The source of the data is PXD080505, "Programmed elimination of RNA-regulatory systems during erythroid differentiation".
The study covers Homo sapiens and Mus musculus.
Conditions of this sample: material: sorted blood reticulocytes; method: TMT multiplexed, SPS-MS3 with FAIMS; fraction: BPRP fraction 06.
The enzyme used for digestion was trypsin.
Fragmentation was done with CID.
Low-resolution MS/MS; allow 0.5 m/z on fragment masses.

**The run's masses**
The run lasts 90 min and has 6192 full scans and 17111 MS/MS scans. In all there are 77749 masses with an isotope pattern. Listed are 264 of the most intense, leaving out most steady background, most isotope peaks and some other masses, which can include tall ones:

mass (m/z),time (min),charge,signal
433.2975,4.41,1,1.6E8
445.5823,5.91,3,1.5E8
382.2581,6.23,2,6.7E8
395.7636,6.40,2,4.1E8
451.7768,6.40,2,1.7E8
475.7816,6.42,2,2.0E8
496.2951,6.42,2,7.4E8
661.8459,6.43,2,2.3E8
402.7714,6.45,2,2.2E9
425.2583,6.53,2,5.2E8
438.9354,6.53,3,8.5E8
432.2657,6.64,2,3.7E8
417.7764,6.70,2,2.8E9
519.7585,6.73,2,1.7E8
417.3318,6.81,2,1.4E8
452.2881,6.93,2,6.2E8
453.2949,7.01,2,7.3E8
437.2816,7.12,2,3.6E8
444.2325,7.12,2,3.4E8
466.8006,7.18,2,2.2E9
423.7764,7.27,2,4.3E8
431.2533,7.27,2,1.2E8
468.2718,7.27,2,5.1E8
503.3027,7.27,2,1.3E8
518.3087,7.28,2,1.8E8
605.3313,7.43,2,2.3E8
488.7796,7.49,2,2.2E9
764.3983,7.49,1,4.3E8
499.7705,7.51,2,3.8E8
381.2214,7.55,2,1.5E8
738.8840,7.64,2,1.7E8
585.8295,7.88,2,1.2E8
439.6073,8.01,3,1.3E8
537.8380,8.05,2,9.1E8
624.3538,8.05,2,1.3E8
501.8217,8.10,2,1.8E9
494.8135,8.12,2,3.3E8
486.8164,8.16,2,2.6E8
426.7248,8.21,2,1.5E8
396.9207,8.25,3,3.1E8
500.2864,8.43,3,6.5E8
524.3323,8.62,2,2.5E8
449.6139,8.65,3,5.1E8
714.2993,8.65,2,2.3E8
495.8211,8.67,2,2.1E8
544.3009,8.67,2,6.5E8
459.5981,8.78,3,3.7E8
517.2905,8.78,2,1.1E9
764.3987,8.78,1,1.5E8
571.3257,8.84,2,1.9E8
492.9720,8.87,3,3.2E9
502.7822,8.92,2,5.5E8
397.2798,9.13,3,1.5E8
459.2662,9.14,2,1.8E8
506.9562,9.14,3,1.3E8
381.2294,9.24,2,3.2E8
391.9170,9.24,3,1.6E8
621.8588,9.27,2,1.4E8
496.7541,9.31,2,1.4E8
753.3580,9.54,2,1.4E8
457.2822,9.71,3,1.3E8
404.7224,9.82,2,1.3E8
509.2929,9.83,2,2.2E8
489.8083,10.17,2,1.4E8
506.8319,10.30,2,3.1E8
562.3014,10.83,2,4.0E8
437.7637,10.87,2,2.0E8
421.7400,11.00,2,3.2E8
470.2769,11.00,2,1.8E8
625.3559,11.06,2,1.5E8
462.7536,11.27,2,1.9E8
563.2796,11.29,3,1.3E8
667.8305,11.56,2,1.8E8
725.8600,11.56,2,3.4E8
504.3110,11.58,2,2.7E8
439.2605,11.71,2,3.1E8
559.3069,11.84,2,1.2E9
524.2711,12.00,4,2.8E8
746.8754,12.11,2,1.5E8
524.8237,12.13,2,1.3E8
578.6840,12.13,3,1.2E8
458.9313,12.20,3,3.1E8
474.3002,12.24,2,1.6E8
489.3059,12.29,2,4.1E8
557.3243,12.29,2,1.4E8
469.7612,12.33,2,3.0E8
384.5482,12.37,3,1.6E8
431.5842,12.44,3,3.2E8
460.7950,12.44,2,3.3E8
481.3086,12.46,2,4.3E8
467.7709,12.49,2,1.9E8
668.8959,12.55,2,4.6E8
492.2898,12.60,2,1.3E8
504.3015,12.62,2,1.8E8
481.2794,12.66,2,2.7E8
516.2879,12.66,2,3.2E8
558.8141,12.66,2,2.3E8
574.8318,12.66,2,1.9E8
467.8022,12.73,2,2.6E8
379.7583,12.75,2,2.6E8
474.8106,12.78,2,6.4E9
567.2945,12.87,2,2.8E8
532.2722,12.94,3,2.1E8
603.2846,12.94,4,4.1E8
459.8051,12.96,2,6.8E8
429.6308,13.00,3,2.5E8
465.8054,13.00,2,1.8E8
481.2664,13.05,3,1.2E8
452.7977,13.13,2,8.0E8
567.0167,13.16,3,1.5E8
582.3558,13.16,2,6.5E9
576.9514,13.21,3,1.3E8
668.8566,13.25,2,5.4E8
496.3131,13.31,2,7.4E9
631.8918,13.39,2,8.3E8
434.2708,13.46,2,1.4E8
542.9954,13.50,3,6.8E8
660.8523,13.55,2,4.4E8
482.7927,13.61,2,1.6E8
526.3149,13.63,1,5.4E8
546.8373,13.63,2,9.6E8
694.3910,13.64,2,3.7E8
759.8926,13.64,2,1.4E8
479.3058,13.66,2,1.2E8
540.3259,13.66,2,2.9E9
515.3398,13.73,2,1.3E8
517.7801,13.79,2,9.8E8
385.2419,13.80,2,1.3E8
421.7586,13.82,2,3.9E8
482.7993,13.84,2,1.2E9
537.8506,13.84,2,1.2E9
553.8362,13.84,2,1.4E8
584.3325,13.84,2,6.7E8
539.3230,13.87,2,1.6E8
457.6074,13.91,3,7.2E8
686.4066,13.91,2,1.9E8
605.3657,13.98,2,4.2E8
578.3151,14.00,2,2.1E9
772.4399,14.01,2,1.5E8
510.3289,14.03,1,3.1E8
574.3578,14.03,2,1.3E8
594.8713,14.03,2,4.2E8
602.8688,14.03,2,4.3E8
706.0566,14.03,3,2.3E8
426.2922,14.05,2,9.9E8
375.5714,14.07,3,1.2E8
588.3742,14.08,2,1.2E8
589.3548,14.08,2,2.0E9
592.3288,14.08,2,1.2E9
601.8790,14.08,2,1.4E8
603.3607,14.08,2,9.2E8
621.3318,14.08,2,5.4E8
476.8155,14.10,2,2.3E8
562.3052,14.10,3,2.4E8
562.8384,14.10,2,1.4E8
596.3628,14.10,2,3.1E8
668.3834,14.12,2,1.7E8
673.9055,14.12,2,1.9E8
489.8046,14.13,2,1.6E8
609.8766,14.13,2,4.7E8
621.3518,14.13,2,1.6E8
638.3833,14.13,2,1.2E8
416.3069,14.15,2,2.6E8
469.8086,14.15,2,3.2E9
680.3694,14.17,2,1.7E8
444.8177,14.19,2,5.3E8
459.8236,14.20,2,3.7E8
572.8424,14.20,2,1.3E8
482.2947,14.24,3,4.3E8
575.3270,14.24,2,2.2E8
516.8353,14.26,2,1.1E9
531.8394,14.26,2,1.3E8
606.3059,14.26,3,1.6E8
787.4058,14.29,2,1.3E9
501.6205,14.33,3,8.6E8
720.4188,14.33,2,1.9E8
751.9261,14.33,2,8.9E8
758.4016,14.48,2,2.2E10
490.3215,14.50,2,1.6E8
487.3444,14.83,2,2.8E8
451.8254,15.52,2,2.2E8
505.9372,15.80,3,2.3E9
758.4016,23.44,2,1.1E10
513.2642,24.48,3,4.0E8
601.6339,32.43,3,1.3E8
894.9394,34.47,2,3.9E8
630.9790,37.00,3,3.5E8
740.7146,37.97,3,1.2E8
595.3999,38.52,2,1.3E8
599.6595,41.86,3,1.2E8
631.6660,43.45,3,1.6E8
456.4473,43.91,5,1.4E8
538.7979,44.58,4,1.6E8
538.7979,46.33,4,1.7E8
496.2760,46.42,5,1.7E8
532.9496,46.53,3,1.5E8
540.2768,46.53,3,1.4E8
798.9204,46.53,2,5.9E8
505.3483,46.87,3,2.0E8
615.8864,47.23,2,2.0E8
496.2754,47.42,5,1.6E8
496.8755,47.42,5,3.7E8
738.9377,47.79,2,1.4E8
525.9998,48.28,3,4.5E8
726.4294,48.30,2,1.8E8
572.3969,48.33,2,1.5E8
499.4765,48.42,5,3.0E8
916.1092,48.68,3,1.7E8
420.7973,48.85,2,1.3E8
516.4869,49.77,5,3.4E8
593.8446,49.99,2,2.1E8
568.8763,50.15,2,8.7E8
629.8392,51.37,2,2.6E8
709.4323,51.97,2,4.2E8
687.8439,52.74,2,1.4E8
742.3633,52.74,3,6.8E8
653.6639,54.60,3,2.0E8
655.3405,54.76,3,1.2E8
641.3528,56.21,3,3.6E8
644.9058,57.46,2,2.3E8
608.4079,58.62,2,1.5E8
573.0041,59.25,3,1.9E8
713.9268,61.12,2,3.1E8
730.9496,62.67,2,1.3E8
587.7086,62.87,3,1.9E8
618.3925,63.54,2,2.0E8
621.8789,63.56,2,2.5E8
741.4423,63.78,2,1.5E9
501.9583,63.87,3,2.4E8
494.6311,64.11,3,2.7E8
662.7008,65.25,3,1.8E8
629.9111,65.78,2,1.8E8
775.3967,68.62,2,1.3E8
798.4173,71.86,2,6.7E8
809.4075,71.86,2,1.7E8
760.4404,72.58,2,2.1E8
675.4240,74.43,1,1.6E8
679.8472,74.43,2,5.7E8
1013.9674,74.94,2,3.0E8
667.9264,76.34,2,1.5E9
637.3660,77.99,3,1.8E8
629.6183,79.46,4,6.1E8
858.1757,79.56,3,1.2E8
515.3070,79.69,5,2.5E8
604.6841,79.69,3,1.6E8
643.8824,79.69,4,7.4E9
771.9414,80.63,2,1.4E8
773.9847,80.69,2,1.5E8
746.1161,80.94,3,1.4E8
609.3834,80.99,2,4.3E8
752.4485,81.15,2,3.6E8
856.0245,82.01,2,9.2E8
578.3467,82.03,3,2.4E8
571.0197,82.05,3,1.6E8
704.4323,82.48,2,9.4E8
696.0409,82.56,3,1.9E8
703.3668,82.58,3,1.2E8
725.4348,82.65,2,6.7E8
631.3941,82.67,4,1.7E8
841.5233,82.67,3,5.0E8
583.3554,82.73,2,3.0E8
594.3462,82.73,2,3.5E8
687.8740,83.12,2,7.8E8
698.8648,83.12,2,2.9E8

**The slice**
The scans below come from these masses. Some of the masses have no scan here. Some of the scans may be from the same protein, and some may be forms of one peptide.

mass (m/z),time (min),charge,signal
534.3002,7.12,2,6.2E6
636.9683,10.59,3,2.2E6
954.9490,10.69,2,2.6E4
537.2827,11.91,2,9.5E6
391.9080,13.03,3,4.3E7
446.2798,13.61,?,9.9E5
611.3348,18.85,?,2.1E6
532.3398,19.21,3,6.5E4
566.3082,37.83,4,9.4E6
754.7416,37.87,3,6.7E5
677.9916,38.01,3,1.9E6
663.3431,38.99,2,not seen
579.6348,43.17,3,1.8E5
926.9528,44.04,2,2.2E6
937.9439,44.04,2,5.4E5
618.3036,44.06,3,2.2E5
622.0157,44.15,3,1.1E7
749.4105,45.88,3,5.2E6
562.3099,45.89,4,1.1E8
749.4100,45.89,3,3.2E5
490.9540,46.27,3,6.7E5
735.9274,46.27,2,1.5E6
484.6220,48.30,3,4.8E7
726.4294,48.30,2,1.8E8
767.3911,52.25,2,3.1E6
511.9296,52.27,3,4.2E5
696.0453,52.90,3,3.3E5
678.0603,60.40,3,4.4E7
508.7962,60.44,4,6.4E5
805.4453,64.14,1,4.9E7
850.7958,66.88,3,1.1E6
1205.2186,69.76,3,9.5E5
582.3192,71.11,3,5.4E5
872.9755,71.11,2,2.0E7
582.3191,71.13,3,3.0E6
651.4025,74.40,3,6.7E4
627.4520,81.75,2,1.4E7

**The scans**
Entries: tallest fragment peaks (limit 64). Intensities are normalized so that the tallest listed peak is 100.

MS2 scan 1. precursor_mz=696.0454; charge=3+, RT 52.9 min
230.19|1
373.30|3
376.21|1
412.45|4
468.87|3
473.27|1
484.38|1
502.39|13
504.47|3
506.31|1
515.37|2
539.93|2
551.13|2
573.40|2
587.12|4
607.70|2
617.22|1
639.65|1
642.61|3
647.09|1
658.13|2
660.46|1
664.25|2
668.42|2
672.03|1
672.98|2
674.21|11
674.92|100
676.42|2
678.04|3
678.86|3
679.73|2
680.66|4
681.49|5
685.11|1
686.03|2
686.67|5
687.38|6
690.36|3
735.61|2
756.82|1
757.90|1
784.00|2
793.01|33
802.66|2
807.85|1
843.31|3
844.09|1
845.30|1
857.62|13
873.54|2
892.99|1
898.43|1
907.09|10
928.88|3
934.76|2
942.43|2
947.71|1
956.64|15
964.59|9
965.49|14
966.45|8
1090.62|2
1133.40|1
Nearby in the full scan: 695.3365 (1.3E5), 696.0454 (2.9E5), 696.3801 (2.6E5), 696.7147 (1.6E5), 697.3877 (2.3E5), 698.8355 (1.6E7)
Best hit: unassigned

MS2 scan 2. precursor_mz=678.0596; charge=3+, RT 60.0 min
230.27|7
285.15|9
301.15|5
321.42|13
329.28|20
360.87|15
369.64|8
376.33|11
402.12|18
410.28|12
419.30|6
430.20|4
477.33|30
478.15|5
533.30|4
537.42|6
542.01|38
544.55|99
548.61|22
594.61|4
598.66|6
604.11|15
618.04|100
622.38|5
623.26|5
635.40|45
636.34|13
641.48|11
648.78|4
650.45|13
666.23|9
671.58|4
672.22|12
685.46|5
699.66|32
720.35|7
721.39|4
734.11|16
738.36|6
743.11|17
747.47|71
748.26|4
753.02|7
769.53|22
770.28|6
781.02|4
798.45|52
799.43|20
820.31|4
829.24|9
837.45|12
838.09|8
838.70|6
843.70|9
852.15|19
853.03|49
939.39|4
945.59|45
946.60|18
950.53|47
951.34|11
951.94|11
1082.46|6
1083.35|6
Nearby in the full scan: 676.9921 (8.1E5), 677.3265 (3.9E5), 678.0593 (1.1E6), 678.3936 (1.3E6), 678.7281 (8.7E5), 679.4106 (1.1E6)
Best hit: [TMT6plex]-VPPQSVIHFYSATK[TMT6plex]
Certainty: 0.99
Assignments: {"a1": 301.15, "b1": 329.28, "y1": 376.33, "y2": 477.33, "y2+i": 478.15, "y7^2": 542.01, "b8^2": 544.55, "b9^2": 618.04, "y4": 635.40, "y4+i": 636.34, "parent-H2O^3": 672.22, "b10^2": 699.66, "b5-H2O": 720.35, "b11-H2O^2": 734.11, "b5": 738.36, "b11^2": 743.11, "b12-H2O^2": 769.53, "y5": 798.45, "y5+i": 799.43, "b13^2": 829.24, "b6": 837.45, "y13-H2O^2": 843.70, "y6": 945.59, "y6+i": 946.60, "b7": 950.53, "b7+i": 951.34, "y7": 1082.46}

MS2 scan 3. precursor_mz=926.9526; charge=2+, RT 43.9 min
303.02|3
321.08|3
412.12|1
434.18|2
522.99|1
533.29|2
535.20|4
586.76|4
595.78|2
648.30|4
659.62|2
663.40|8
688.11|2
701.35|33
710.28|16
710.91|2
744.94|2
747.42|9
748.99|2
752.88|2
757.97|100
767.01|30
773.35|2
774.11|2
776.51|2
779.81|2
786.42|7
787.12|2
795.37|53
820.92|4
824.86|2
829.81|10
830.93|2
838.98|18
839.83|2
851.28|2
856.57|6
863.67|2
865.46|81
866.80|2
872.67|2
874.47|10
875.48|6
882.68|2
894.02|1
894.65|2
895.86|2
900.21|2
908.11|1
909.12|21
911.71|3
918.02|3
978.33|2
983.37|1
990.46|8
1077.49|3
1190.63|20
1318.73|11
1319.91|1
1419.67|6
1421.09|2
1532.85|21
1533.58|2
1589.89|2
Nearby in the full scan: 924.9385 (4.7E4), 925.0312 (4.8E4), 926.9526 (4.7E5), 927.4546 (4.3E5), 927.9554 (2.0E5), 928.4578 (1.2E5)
Best hit: [TMT6plex]-DSTDVQDSLQTLGSAS
Certainty: 0.99
Assignments: {"y4": 321.08, "y5": 434.18, "b3": 533.29, "y6": 535.20, "b4": 648.30, "y7": 663.40, "b5": 747.42, "b6": 875.48, "parent-H2O^2": 918.02, "b7": 990.46, "b8": 1077.49, "b9": 1190.63, "b10": 1318.73, "b10+i": 1319.91, "b11": 1419.67, "b12": 1532.85, "b13": 1589.89}

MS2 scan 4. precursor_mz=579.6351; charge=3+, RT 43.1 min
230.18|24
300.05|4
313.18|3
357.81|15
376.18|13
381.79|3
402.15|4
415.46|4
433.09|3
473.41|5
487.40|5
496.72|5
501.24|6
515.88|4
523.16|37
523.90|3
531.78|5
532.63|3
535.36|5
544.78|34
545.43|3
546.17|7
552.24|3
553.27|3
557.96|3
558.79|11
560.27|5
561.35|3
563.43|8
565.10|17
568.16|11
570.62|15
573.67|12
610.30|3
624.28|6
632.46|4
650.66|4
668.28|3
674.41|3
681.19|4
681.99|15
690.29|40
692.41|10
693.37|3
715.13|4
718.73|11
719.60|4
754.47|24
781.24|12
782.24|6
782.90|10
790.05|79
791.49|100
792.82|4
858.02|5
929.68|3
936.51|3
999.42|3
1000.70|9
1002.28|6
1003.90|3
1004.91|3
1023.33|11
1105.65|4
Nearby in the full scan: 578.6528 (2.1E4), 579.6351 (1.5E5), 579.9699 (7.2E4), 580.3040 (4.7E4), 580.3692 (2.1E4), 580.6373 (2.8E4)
Best hit: none found

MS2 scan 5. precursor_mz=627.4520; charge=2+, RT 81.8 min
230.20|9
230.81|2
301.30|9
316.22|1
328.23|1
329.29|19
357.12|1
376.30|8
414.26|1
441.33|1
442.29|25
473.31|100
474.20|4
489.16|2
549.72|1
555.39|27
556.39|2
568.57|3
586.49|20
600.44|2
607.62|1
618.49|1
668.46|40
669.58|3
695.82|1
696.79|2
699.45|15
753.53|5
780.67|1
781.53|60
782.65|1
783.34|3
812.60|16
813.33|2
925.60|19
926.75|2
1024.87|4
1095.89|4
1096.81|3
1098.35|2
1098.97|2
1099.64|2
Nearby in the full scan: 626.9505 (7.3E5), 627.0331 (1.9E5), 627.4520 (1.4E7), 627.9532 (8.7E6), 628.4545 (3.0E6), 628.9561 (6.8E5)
Best hit: [TMT6plex]-VILLIPK[TMT6plex]
Certainty: 0.99
Assignments: {"a1": 301.30, "b1": 329.29, "y1": 376.30, "b2": 442.29, "y2": 473.31, "y2+i": 474.20, "b3": 555.39, "b3+i": 556.39, "y3": 586.49, "b4": 668.46, "b4+i": 669.58, "y4": 699.45, "a5": 753.53, "b5": 781.53, "b5+i": 782.65, "y5": 812.60, "y6": 925.60, "y6+i": 926.75}

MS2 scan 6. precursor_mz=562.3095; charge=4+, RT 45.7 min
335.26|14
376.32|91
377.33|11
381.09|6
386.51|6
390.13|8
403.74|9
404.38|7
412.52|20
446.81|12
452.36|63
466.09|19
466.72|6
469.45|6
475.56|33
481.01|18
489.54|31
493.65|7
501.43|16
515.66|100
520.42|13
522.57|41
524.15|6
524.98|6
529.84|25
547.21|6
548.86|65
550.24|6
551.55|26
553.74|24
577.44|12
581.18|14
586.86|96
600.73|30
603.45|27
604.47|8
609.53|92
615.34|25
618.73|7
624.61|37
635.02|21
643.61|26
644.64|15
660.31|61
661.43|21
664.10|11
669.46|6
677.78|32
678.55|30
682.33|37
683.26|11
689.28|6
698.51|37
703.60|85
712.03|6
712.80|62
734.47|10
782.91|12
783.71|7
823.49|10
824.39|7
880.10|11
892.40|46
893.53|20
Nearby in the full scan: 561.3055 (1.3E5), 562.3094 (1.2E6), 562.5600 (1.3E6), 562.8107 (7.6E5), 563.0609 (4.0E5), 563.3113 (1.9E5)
Best hit: [TMT6plex]-MGYTPLHVASHYGNIK[TMT6plex]
Certainty: 0.99
Assignments: {"y1": 376.32, "y1+i": 377.33, "y5^2": 412.52, "y10^3": 452.36, "b11^3": 475.56, "y6^2": 481.01, "y2": 489.54, "y12^3": 522.57, "b12^3": 529.84, "b13^3": 548.86, "b3": 581.18, "b14^3": 586.86, "b9^2": 600.73, "y3": 603.45, "y3+i": 604.47, "y9^2": 609.53, "b15^3": 624.61, "b10-H2O^2": 635.02, "y4": 660.31, "y4+i": 661.43, "y10^2": 677.78, "b4": 682.33, "b4+i": 683.26, "b11^2": 712.80, "y11^2": 734.47, "y12^2": 782.91, "y5": 823.49, "y5+i": 824.39, "b6": 892.40, "b6+i": 893.53}

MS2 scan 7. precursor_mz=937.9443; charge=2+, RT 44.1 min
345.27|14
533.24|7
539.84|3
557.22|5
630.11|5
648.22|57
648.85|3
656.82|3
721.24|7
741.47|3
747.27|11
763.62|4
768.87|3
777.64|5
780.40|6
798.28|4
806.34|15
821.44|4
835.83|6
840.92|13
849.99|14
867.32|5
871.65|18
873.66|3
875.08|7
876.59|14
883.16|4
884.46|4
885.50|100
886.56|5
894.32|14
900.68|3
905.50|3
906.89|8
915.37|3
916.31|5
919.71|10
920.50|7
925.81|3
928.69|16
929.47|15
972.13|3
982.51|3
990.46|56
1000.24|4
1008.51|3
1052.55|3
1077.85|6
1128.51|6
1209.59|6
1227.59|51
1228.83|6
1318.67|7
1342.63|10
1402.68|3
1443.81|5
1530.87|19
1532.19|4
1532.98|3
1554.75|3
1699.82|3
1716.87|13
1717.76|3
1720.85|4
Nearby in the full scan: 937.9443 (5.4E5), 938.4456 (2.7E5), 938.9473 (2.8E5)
Best hit: no reliable match

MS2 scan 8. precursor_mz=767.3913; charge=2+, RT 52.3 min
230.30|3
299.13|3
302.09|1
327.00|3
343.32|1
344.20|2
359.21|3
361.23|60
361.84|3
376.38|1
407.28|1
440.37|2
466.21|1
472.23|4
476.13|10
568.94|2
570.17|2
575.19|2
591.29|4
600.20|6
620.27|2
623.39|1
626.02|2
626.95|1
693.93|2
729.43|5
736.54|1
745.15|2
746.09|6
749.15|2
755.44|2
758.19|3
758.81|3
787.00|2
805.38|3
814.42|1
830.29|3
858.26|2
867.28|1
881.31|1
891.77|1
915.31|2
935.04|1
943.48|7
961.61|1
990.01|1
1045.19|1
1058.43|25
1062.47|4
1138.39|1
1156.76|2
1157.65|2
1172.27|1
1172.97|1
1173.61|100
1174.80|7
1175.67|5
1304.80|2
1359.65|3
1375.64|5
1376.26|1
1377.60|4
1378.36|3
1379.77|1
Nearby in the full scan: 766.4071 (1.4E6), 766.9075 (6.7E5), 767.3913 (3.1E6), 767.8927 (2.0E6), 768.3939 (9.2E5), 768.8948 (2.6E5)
Best hit: [TMT6plex]-ELQETLDDWR
Certainty: 0.99
Assignments: {"y2-NH3": 344.20, "b1": 359.21, "y2": 361.23, "b2": 472.23, "y3": 476.13, "y4": 591.29, "b3": 600.20, "b4": 729.43, "y6": 805.38, "b5": 830.29, "b6": 943.48, "b7": 1058.43, "y8": 1062.47, "b8": 1173.61, "b8+i": 1174.80, "b9": 1359.65}

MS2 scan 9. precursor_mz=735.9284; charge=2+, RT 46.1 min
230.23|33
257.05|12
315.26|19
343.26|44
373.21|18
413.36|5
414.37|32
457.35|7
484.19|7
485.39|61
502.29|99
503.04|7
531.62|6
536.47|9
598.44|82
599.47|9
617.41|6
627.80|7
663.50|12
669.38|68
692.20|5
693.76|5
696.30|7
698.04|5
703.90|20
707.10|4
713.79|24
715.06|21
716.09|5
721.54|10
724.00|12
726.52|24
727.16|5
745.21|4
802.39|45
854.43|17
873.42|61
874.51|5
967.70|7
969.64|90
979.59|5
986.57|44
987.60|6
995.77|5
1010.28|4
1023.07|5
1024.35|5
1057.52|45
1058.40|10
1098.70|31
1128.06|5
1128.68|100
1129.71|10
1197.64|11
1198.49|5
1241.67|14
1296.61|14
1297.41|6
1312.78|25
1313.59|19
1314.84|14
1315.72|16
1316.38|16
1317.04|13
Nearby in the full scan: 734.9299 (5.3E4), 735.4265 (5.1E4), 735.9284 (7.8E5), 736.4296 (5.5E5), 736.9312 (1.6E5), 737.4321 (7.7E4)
Best hit: [TMT6plex]-IAALAGQDEVVR
Certainty: 0.99
Assignments: {"y2-NH3": 257.05, "a1": 315.26, "b1": 343.26, "y3": 373.21, "b2": 414.37, "a3": 457.35, "y4-H2O": 484.19, "b3": 485.39, "y4": 502.29, "b4": 598.44, "b4+i": 599.47, "y5": 617.41, "b5": 669.38, "b6": 726.52, "y6": 745.21, "y7": 802.39, "b7": 854.43, "y8": 873.42, "y8+i": 874.51, "b8": 969.64, "y9": 986.57, "y9+i": 987.60, "y10": 1057.52, "y10+i": 1058.40, "b9": 1098.70, "y11": 1128.68, "y11+i": 1129.71, "b10": 1197.64, "b10+i": 1198.49, "b11": 1296.61}

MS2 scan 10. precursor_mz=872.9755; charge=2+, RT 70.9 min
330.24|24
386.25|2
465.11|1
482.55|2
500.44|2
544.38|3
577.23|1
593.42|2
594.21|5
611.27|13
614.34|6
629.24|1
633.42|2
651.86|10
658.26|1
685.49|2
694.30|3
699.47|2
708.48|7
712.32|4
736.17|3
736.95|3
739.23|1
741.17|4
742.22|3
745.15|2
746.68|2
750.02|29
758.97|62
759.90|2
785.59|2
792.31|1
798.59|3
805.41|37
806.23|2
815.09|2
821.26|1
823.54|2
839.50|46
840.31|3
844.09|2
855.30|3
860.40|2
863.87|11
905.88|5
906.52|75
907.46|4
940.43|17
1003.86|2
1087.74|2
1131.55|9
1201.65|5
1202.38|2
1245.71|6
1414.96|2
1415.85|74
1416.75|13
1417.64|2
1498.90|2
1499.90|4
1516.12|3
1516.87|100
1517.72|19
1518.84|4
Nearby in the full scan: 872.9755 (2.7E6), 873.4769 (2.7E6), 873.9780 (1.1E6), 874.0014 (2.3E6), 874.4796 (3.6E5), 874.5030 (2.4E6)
Best hit: [TMT6plex]-GASVNFTPQNGITPL
Certainty: 0.99
Assignments: {"y3 or a2": 330.24, "b4": 544.38, "y6": 614.34, "b6": 805.41, "b6+i": 806.23, "y8": 839.50, "y8+i": 840.31, "parent-H2O^2": 863.87, "b7": 906.52, "b7+i": 907.46, "y9": 940.43, "y10": 1087.74, "b9": 1131.55, "y11": 1201.65, "b10": 1245.71, "b12": 1415.85, "b12+i": 1416.75, "b13-NH3": 1499.90, "b13": 1516.87, "b13+i": 1517.72}

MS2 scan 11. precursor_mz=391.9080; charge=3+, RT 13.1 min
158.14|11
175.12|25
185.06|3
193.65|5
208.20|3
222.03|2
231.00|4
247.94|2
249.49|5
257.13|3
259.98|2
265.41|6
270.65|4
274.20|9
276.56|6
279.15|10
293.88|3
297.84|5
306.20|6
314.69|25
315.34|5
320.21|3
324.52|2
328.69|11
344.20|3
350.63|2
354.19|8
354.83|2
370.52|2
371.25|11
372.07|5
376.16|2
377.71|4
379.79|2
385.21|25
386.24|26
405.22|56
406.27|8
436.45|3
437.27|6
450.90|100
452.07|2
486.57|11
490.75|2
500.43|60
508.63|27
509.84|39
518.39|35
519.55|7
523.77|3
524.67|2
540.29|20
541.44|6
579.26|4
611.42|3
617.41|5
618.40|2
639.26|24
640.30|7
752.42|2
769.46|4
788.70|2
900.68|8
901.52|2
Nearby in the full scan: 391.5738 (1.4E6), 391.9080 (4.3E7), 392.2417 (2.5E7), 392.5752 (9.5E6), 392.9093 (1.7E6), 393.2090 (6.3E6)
Best hit: [TMT6plex]-RGNVIMVR
Certainty: 0.99
Assignments: {"y1-NH3": 158.14, "y1": 175.12, "b1^2": 193.65, "y2-NH3": 257.13, "y2": 274.20, "b3^2": 279.15, "b4^2": 328.69, "b5^2": 385.21, "b1": 386.24, "y3": 405.22, "y3+i": 406.27, "b6^2": 450.90, "b7^2": 500.43, "y4": 518.39, "y4+i": 519.55, "b3-NH3": 540.29, "b3-NH3+i": 541.44, "y5": 617.41, "y5+i": 618.40, "b5-NH3": 752.42, "b5": 769.46, "b6": 900.68, "b6+i": 901.52}

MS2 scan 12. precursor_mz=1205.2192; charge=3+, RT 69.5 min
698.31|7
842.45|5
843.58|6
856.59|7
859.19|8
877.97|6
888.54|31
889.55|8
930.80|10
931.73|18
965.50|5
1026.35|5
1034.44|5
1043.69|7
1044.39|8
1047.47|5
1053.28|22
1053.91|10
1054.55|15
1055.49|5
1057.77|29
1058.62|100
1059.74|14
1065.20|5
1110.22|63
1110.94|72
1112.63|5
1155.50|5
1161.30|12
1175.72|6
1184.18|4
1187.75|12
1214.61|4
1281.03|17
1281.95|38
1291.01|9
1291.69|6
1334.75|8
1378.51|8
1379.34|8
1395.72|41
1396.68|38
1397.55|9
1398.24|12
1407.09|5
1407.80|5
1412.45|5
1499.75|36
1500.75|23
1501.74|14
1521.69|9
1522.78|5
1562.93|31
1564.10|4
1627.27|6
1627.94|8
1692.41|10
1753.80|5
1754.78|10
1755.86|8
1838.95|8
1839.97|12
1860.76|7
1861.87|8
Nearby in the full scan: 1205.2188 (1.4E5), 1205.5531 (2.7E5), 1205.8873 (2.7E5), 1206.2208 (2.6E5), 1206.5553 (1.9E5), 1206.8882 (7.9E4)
Best hit: no peptide assigned

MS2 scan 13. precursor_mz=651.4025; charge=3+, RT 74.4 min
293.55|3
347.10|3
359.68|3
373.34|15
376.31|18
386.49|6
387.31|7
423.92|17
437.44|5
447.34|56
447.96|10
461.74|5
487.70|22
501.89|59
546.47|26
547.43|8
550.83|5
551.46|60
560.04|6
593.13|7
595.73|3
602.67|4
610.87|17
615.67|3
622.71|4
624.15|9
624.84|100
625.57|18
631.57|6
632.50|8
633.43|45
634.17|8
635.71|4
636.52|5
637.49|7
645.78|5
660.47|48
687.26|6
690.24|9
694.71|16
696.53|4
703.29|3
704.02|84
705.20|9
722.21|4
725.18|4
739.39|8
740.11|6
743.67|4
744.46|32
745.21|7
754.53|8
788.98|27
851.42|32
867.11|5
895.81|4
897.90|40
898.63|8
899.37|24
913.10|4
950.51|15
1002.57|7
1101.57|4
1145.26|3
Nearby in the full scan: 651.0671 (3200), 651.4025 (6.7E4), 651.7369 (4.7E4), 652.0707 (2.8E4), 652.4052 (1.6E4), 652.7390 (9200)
Best hit: [TMT6plex]-K[TMT6plex]WTQVFASVAK[TMT6plex]
Certainty: 0.99
Assignments: {"y1": 376.31, "b2^2": 387.31, "y2": 447.34, "b4^2": 501.89, "y3": 546.47, "y3+i": 547.43, "b5^2": 551.46, "b6^2": 624.84, "y4": 633.43, "b7^2": 660.47, "b8^2": 704.02, "b9-H2O^2": 744.46, "b10^2": 788.98, "y6": 851.42, "y7": 950.51, "b4": 1002.57, "b5": 1101.57}

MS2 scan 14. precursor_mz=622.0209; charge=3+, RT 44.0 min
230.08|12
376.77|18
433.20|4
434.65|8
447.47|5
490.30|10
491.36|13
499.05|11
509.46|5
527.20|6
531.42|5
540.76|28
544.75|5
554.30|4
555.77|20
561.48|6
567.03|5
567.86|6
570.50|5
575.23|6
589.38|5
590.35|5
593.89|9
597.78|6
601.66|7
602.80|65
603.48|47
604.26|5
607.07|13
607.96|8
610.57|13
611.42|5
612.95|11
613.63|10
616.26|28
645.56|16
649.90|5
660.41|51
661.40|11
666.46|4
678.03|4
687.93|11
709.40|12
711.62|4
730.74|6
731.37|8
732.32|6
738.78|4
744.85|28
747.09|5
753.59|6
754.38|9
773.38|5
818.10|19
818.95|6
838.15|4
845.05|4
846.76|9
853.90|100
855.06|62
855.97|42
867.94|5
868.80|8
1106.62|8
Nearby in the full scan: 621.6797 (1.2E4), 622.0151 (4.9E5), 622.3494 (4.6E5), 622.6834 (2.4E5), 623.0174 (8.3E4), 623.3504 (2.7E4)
Best hit: no reliable match

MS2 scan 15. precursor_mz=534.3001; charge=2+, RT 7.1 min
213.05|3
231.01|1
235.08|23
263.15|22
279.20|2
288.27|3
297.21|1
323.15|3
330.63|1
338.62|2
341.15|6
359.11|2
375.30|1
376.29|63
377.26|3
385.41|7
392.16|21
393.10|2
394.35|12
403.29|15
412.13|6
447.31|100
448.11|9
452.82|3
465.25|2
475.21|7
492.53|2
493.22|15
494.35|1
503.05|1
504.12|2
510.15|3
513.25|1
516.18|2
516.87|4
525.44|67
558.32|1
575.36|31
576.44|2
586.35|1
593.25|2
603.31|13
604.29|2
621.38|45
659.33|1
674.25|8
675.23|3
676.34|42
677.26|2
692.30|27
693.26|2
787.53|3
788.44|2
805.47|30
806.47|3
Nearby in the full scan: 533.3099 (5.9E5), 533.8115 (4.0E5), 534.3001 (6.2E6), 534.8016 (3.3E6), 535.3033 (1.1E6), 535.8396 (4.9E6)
Best hit: YVETQAK[TMT6plex]
Certainty: 0.99
Assignments: {"a2": 235.08, "b2": 263.15, "y1": 376.29, "y1+i": 377.26, "b3": 392.16, "b3+i": 393.10, "y5-H2O^2": 394.35, "y5^2": 403.29, "y2": 447.31, "y2+i": 448.11, "y6^2": 452.82, "b4-H2O": 475.21, "b4": 493.22, "b4+i": 494.35, "parent-H2O^2": 525.44, "y3": 575.36, "y3+i": 576.44, "a5": 593.25, "b5-H2O": 603.31, "b5": 621.38, "b6-H2O": 674.25, "y4": 676.34, "y4+i": 677.26, "b6": 692.30, "b6+i": 693.26, "y5-H2O": 787.53, "y5": 805.47, "y5+i": 806.47}

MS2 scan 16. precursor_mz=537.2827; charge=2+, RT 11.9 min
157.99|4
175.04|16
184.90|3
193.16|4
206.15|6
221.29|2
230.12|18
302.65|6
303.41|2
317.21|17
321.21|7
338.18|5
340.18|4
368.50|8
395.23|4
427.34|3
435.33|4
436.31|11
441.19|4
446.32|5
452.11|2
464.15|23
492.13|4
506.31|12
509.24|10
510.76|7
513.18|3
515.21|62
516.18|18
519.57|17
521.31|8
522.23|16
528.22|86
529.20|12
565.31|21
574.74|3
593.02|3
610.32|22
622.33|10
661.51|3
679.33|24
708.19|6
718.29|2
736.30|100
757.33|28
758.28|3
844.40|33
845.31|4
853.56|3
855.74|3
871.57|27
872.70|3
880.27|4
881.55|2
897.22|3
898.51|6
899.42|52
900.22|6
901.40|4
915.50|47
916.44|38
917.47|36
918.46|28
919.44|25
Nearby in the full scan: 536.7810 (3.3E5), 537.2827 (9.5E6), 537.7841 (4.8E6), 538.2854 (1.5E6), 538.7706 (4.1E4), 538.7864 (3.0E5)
Best hit: [TMT6plex]-SFTGGGYR
Certainty: 0.99
Assignments: {"y1-NH3": 157.99, "y1": 175.04, "b1": 317.21, "y2-NH3": 321.21, "y2": 338.18, "y3": 395.23, "a2": 436.31, "b2-H2O": 446.32, "y4": 452.11, "b2": 464.15, "y5-NH3": 492.13, "y5": 509.24, "parent-H2O^2": 528.22, "b3": 565.31, "y6": 610.32, "b4": 622.33, "b5": 679.33, "b6-H2O": 718.29, "b6": 736.30, "y7": 757.33, "y7+i": 758.28, "b7-H2O": 881.55, "b7": 899.42, "b7+i": 900.22}

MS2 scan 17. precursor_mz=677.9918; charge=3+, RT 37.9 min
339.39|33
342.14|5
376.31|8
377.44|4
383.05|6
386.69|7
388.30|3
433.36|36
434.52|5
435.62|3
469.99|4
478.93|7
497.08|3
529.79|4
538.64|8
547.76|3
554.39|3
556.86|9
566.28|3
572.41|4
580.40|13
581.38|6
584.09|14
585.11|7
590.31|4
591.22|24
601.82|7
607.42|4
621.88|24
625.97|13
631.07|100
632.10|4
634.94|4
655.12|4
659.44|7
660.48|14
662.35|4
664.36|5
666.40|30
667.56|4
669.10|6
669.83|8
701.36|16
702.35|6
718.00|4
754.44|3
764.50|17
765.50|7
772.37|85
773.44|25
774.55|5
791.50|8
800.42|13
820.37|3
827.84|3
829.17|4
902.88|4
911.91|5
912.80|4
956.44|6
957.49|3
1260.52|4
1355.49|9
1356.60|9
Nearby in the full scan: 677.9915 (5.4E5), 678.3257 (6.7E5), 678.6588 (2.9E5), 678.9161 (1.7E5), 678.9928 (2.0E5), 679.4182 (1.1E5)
Best hit: no confident match

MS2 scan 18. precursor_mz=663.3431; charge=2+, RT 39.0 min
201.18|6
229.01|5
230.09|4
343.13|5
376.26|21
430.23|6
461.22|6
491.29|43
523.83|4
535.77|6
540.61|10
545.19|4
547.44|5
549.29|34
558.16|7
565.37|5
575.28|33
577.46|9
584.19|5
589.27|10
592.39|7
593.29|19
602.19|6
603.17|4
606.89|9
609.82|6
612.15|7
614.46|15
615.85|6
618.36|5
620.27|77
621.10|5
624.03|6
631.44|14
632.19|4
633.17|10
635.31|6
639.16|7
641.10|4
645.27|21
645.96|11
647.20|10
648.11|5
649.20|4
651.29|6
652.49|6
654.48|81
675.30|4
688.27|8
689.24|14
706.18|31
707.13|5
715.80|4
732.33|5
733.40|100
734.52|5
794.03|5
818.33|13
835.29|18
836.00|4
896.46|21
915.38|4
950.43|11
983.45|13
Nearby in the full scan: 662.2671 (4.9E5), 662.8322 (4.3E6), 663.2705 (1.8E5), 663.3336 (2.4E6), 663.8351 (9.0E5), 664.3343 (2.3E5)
Best hit: DLNSYLEDK[TMT6plex]
Certainty: 0.99
Assignments: {"a2": 201.18, "b2": 229.01, "b3": 343.13, "y1": 376.26, "b4": 430.23, "y2": 491.29, "y7^2": 549.29, "b5-H2O": 575.28, "b5": 593.29, "y3": 620.27, "y3+i": 621.10, "parent-H2O^2": 654.48, "b6-H2O": 688.27, "b6-NH3": 689.24, "b6": 706.18, "b6+i": 707.13, "y4": 733.40, "y4+i": 734.52, "b7-NH3": 818.33, "b7": 835.29, "y5": 896.46, "b8": 950.43, "y6": 983.45}

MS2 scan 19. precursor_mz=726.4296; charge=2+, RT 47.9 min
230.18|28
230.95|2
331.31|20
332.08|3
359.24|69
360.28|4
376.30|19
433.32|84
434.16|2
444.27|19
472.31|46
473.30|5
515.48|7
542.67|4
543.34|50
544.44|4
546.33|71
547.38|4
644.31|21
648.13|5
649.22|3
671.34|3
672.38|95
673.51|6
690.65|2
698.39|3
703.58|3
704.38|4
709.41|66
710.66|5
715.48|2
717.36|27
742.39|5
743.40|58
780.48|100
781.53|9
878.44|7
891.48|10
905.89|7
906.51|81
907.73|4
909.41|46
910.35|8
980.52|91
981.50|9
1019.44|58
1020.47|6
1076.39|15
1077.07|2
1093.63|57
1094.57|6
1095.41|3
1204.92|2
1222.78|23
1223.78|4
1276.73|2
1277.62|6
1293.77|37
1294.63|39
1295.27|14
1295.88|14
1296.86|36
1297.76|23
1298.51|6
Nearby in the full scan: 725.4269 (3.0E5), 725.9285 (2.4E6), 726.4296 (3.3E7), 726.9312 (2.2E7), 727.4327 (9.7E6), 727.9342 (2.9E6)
Best hit: [TMT6plex]-EIAEAYLGK[TMT6plex]
Certainty: 0.99
Assignments: {"a1": 331.31, "b1": 359.24, "b1+i": 360.28, "y1": 376.30, "y2": 433.32, "y2+i": 434.16, "a2": 444.27, "b2": 472.31, "b2+i": 473.30, "a3": 515.48, "b3": 543.34, "b3+i": 544.44, "y3": 546.33, "a4": 644.31, "b4": 672.38, "b4+i": 673.51, "y4": 709.41, "a5": 715.48, "parent-H2O^2": 717.36, "b5": 743.40, "y5": 780.48, "y5+i": 781.53, "a6": 878.44, "y6-H2O": 891.48, "b6": 906.51, "y6": 909.41, "y6+i": 910.35, "y7": 980.52, "y7+i": 981.50, "b7": 1019.44, "b7+i": 1020.47, "y8": 1093.63, "y8+i": 1094.57}

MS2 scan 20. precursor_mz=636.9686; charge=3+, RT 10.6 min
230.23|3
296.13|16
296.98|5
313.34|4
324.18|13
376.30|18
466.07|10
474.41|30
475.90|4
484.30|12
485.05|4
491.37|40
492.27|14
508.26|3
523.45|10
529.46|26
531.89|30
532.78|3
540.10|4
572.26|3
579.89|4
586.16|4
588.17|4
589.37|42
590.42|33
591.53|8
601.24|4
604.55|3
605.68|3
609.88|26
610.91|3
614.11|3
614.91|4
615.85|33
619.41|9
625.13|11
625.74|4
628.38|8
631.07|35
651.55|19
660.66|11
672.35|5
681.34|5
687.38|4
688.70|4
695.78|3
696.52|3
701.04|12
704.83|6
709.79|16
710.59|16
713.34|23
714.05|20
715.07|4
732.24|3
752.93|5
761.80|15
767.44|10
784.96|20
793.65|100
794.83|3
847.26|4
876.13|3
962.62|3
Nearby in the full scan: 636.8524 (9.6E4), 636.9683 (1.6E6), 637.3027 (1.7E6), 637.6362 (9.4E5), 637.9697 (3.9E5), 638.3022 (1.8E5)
Best hit: C[Carbamidomethyl]YC[Carbamidomethyl]M[Oxidation]TDDK[TMT6plex]VDK[TMT6plex]
Certainty: 0.99
Assignments: {"a2": 296.13, "b2": 324.18, "y1": 376.30, "y4^2 or y2-NH3": 474.41, "b3": 484.30, "y2": 491.37, "y2+i": 492.27, "y9^3": 529.46, "y5^2": 531.89, "y6^2": 589.37, "y3": 590.42, "y3+i": 591.53, "b8-H2O^2": 651.55, "b8^2": 660.66, "b9-H2O^2": 701.04, "b9^2": 709.79, "y8^2": 713.34, "b5": 732.24, "b10^2": 767.44, "y9^2": 793.65, "b6": 847.26}

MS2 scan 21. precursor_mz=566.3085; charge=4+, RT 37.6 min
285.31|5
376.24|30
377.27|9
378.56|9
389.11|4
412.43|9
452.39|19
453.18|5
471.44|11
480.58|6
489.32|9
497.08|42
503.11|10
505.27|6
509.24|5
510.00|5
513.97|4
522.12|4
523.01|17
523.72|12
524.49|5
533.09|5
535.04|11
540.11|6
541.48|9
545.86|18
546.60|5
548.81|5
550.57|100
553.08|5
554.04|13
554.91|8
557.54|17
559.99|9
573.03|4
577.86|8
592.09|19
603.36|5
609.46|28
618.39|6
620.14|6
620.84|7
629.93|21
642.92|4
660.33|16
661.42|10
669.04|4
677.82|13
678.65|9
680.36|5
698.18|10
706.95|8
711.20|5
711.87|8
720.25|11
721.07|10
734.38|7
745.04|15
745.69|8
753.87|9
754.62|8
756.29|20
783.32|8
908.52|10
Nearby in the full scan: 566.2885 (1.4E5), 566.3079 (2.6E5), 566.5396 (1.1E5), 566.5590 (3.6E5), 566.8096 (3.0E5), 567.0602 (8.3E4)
Relative to scan 6, the neutral mass is about 16.00 Da heavier. Shared peaks include scan 6's y3, y4, y5^2, y9^2, y10^2, y10^3, y11^2 and y12^2. Shifted by that mass, divided by the ion's charge: scan 6's b4 to 698.18, b6 to 908.52, b12^3 to 535.04, b14^3 to 592.09.
Best hit: [TMT6plex]-M[Oxidation]GYTPLHVASHYGNIK[TMT6plex]
Certainty: 0.99
Assignments: {"y1": 376.24, "y5^2": 412.43, "y10^3": 452.39, "y2": 489.32, "b12^3": 535.04, "y8^2": 559.99, "b14^3": 592.09, "y3": 603.36, "y9^2": 609.46, "y4": 660.33, "y10^2": 677.82, "b4-H2O": 680.36, "b4": 698.18, "b11^2": 720.25, "y11^2": 734.38, "y12^2": 783.32, "b6": 908.52}

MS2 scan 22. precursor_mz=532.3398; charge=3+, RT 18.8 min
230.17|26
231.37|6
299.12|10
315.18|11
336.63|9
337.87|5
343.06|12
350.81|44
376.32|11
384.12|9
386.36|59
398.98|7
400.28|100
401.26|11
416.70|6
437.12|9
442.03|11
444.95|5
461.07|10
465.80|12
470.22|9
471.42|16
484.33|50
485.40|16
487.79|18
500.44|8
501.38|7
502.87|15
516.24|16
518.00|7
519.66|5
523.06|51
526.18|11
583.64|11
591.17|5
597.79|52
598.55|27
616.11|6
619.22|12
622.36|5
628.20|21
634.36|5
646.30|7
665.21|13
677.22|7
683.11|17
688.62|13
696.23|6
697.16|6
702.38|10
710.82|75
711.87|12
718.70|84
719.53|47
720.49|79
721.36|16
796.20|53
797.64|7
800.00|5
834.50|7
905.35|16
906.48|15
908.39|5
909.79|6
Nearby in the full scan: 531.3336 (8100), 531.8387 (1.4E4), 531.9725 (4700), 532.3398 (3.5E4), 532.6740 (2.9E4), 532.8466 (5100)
Best hit: [TMT6plex]-LK[TMT6plex]VPAVQPER
Certainty: 0.90
Assignments: {"b1": 343.06, "y3-NH3": 384.12, "y7^2": 398.98, "b3^2": 400.28, "b5^2": 484.33, "b7^2": 597.79, "y5": 628.20, "b9^2": 710.82, "y7": 796.20}

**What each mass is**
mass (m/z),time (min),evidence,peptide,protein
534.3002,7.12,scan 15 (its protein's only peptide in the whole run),YVETQAK[TMT6plex],Eif3k (rests on one peptide)
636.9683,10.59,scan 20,C[Carbamidomethyl]YC[Carbamidomethyl]M[Oxidation]TDDK[TMT6plex]VDK[TMT6plex],Ank1
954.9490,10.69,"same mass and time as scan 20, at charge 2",C[Carbamidomethyl]YC[Carbamidomethyl]M[Oxidation]TDDK[TMT6plex]VDK[TMT6plex],Ank1
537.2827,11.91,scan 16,[TMT6plex]-SFTGGGYR,Ubxn2b
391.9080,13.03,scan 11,[TMT6plex]-RGNVIMVR,Ank1
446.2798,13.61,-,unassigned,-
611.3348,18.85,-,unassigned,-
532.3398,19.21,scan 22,[TMT6plex]-LK[TMT6plex]VPAVQPER,Uba7
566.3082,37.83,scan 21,[TMT6plex]-M[Oxidation]GYTPLHVASHYGNIK[TMT6plex],Ank1
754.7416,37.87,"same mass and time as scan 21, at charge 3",[TMT6plex]-M[Oxidation]GYTPLHVASHYGNIK[TMT6plex],Ank1
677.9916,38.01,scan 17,unassigned,-
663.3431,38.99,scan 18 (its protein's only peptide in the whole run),DLNSYLEDK[TMT6plex],Eef1e1 (rests on one peptide)
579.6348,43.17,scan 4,unassigned,-
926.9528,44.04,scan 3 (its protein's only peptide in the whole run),[TMT6plex]-DSTDVQDSLQTLGSAS,Naa12 (rests on one peptide)
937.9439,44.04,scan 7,unassigned,-
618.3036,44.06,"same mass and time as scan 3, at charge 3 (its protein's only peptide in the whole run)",[TMT6plex]-DSTDVQDSLQTLGSAS,Naa12 (rests on one peptide)
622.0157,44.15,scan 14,unassigned,-
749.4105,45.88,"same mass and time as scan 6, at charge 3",[TMT6plex]-MGYTPLHVASHYGNIK[TMT6plex],Ank1
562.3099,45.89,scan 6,[TMT6plex]-MGYTPLHVASHYGNIK[TMT6plex],Ank1
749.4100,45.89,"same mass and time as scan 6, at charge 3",[TMT6plex]-MGYTPLHVASHYGNIK[TMT6plex],Ank1
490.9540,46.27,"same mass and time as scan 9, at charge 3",[TMT6plex]-IAALAGQDEVVR,Ank1
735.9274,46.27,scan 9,[TMT6plex]-IAALAGQDEVVR,Ank1
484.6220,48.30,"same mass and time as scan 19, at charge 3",[TMT6plex]-EIAEAYLGK[TMT6plex],Hspa8
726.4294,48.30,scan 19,[TMT6plex]-EIAEAYLGK[TMT6plex],Hspa8
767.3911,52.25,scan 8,[TMT6plex]-ELQETLDDWR,Uba7
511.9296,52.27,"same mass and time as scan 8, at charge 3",[TMT6plex]-ELQETLDDWR,Uba7
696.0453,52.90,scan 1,unassigned,-
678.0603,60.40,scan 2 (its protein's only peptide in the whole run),[TMT6plex]-VPPQSVIHFYSATK[TMT6plex],Dhrs11 (rests on one peptide)
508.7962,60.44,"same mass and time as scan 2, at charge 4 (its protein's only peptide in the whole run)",[TMT6plex]-VPPQSVIHFYSATK[TMT6plex],Dhrs11 (rests on one peptide)
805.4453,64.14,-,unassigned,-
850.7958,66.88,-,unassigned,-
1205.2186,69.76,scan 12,unassigned,-
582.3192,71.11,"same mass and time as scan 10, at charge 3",[TMT6plex]-GASVNFTPQNGITPL,Ank1
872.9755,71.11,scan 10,[TMT6plex]-GASVNFTPQNGITPL,Ank1
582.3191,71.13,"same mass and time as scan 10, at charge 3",[TMT6plex]-GASVNFTPQNGITPL,Ank1
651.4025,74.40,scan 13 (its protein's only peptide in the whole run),[TMT6plex]-K[TMT6plex]WTQVFASVAK[TMT6plex],Tbc1d12 (rests on one peptide)
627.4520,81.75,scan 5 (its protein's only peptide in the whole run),[TMT6plex]-VILLIPK[TMT6plex],MARCHF3 (rests on one peptide)

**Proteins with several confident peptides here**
- Scans 6, 9, 10, 11, 20 and 21: 5 peptides of Ankyrin-1 (Ank1, Q02357). These scans cover residues 80-91, 225-239, 245-252, 696-711 and 1254-1264 of its 1862 residues.
- Scans 8 and 22: 2 peptides of Ubiquitin-like modifier-activating enzyme 7 (Uba7, Q9DBK7). These scans cover residues 754-763 and 882-891 of its 977 residues.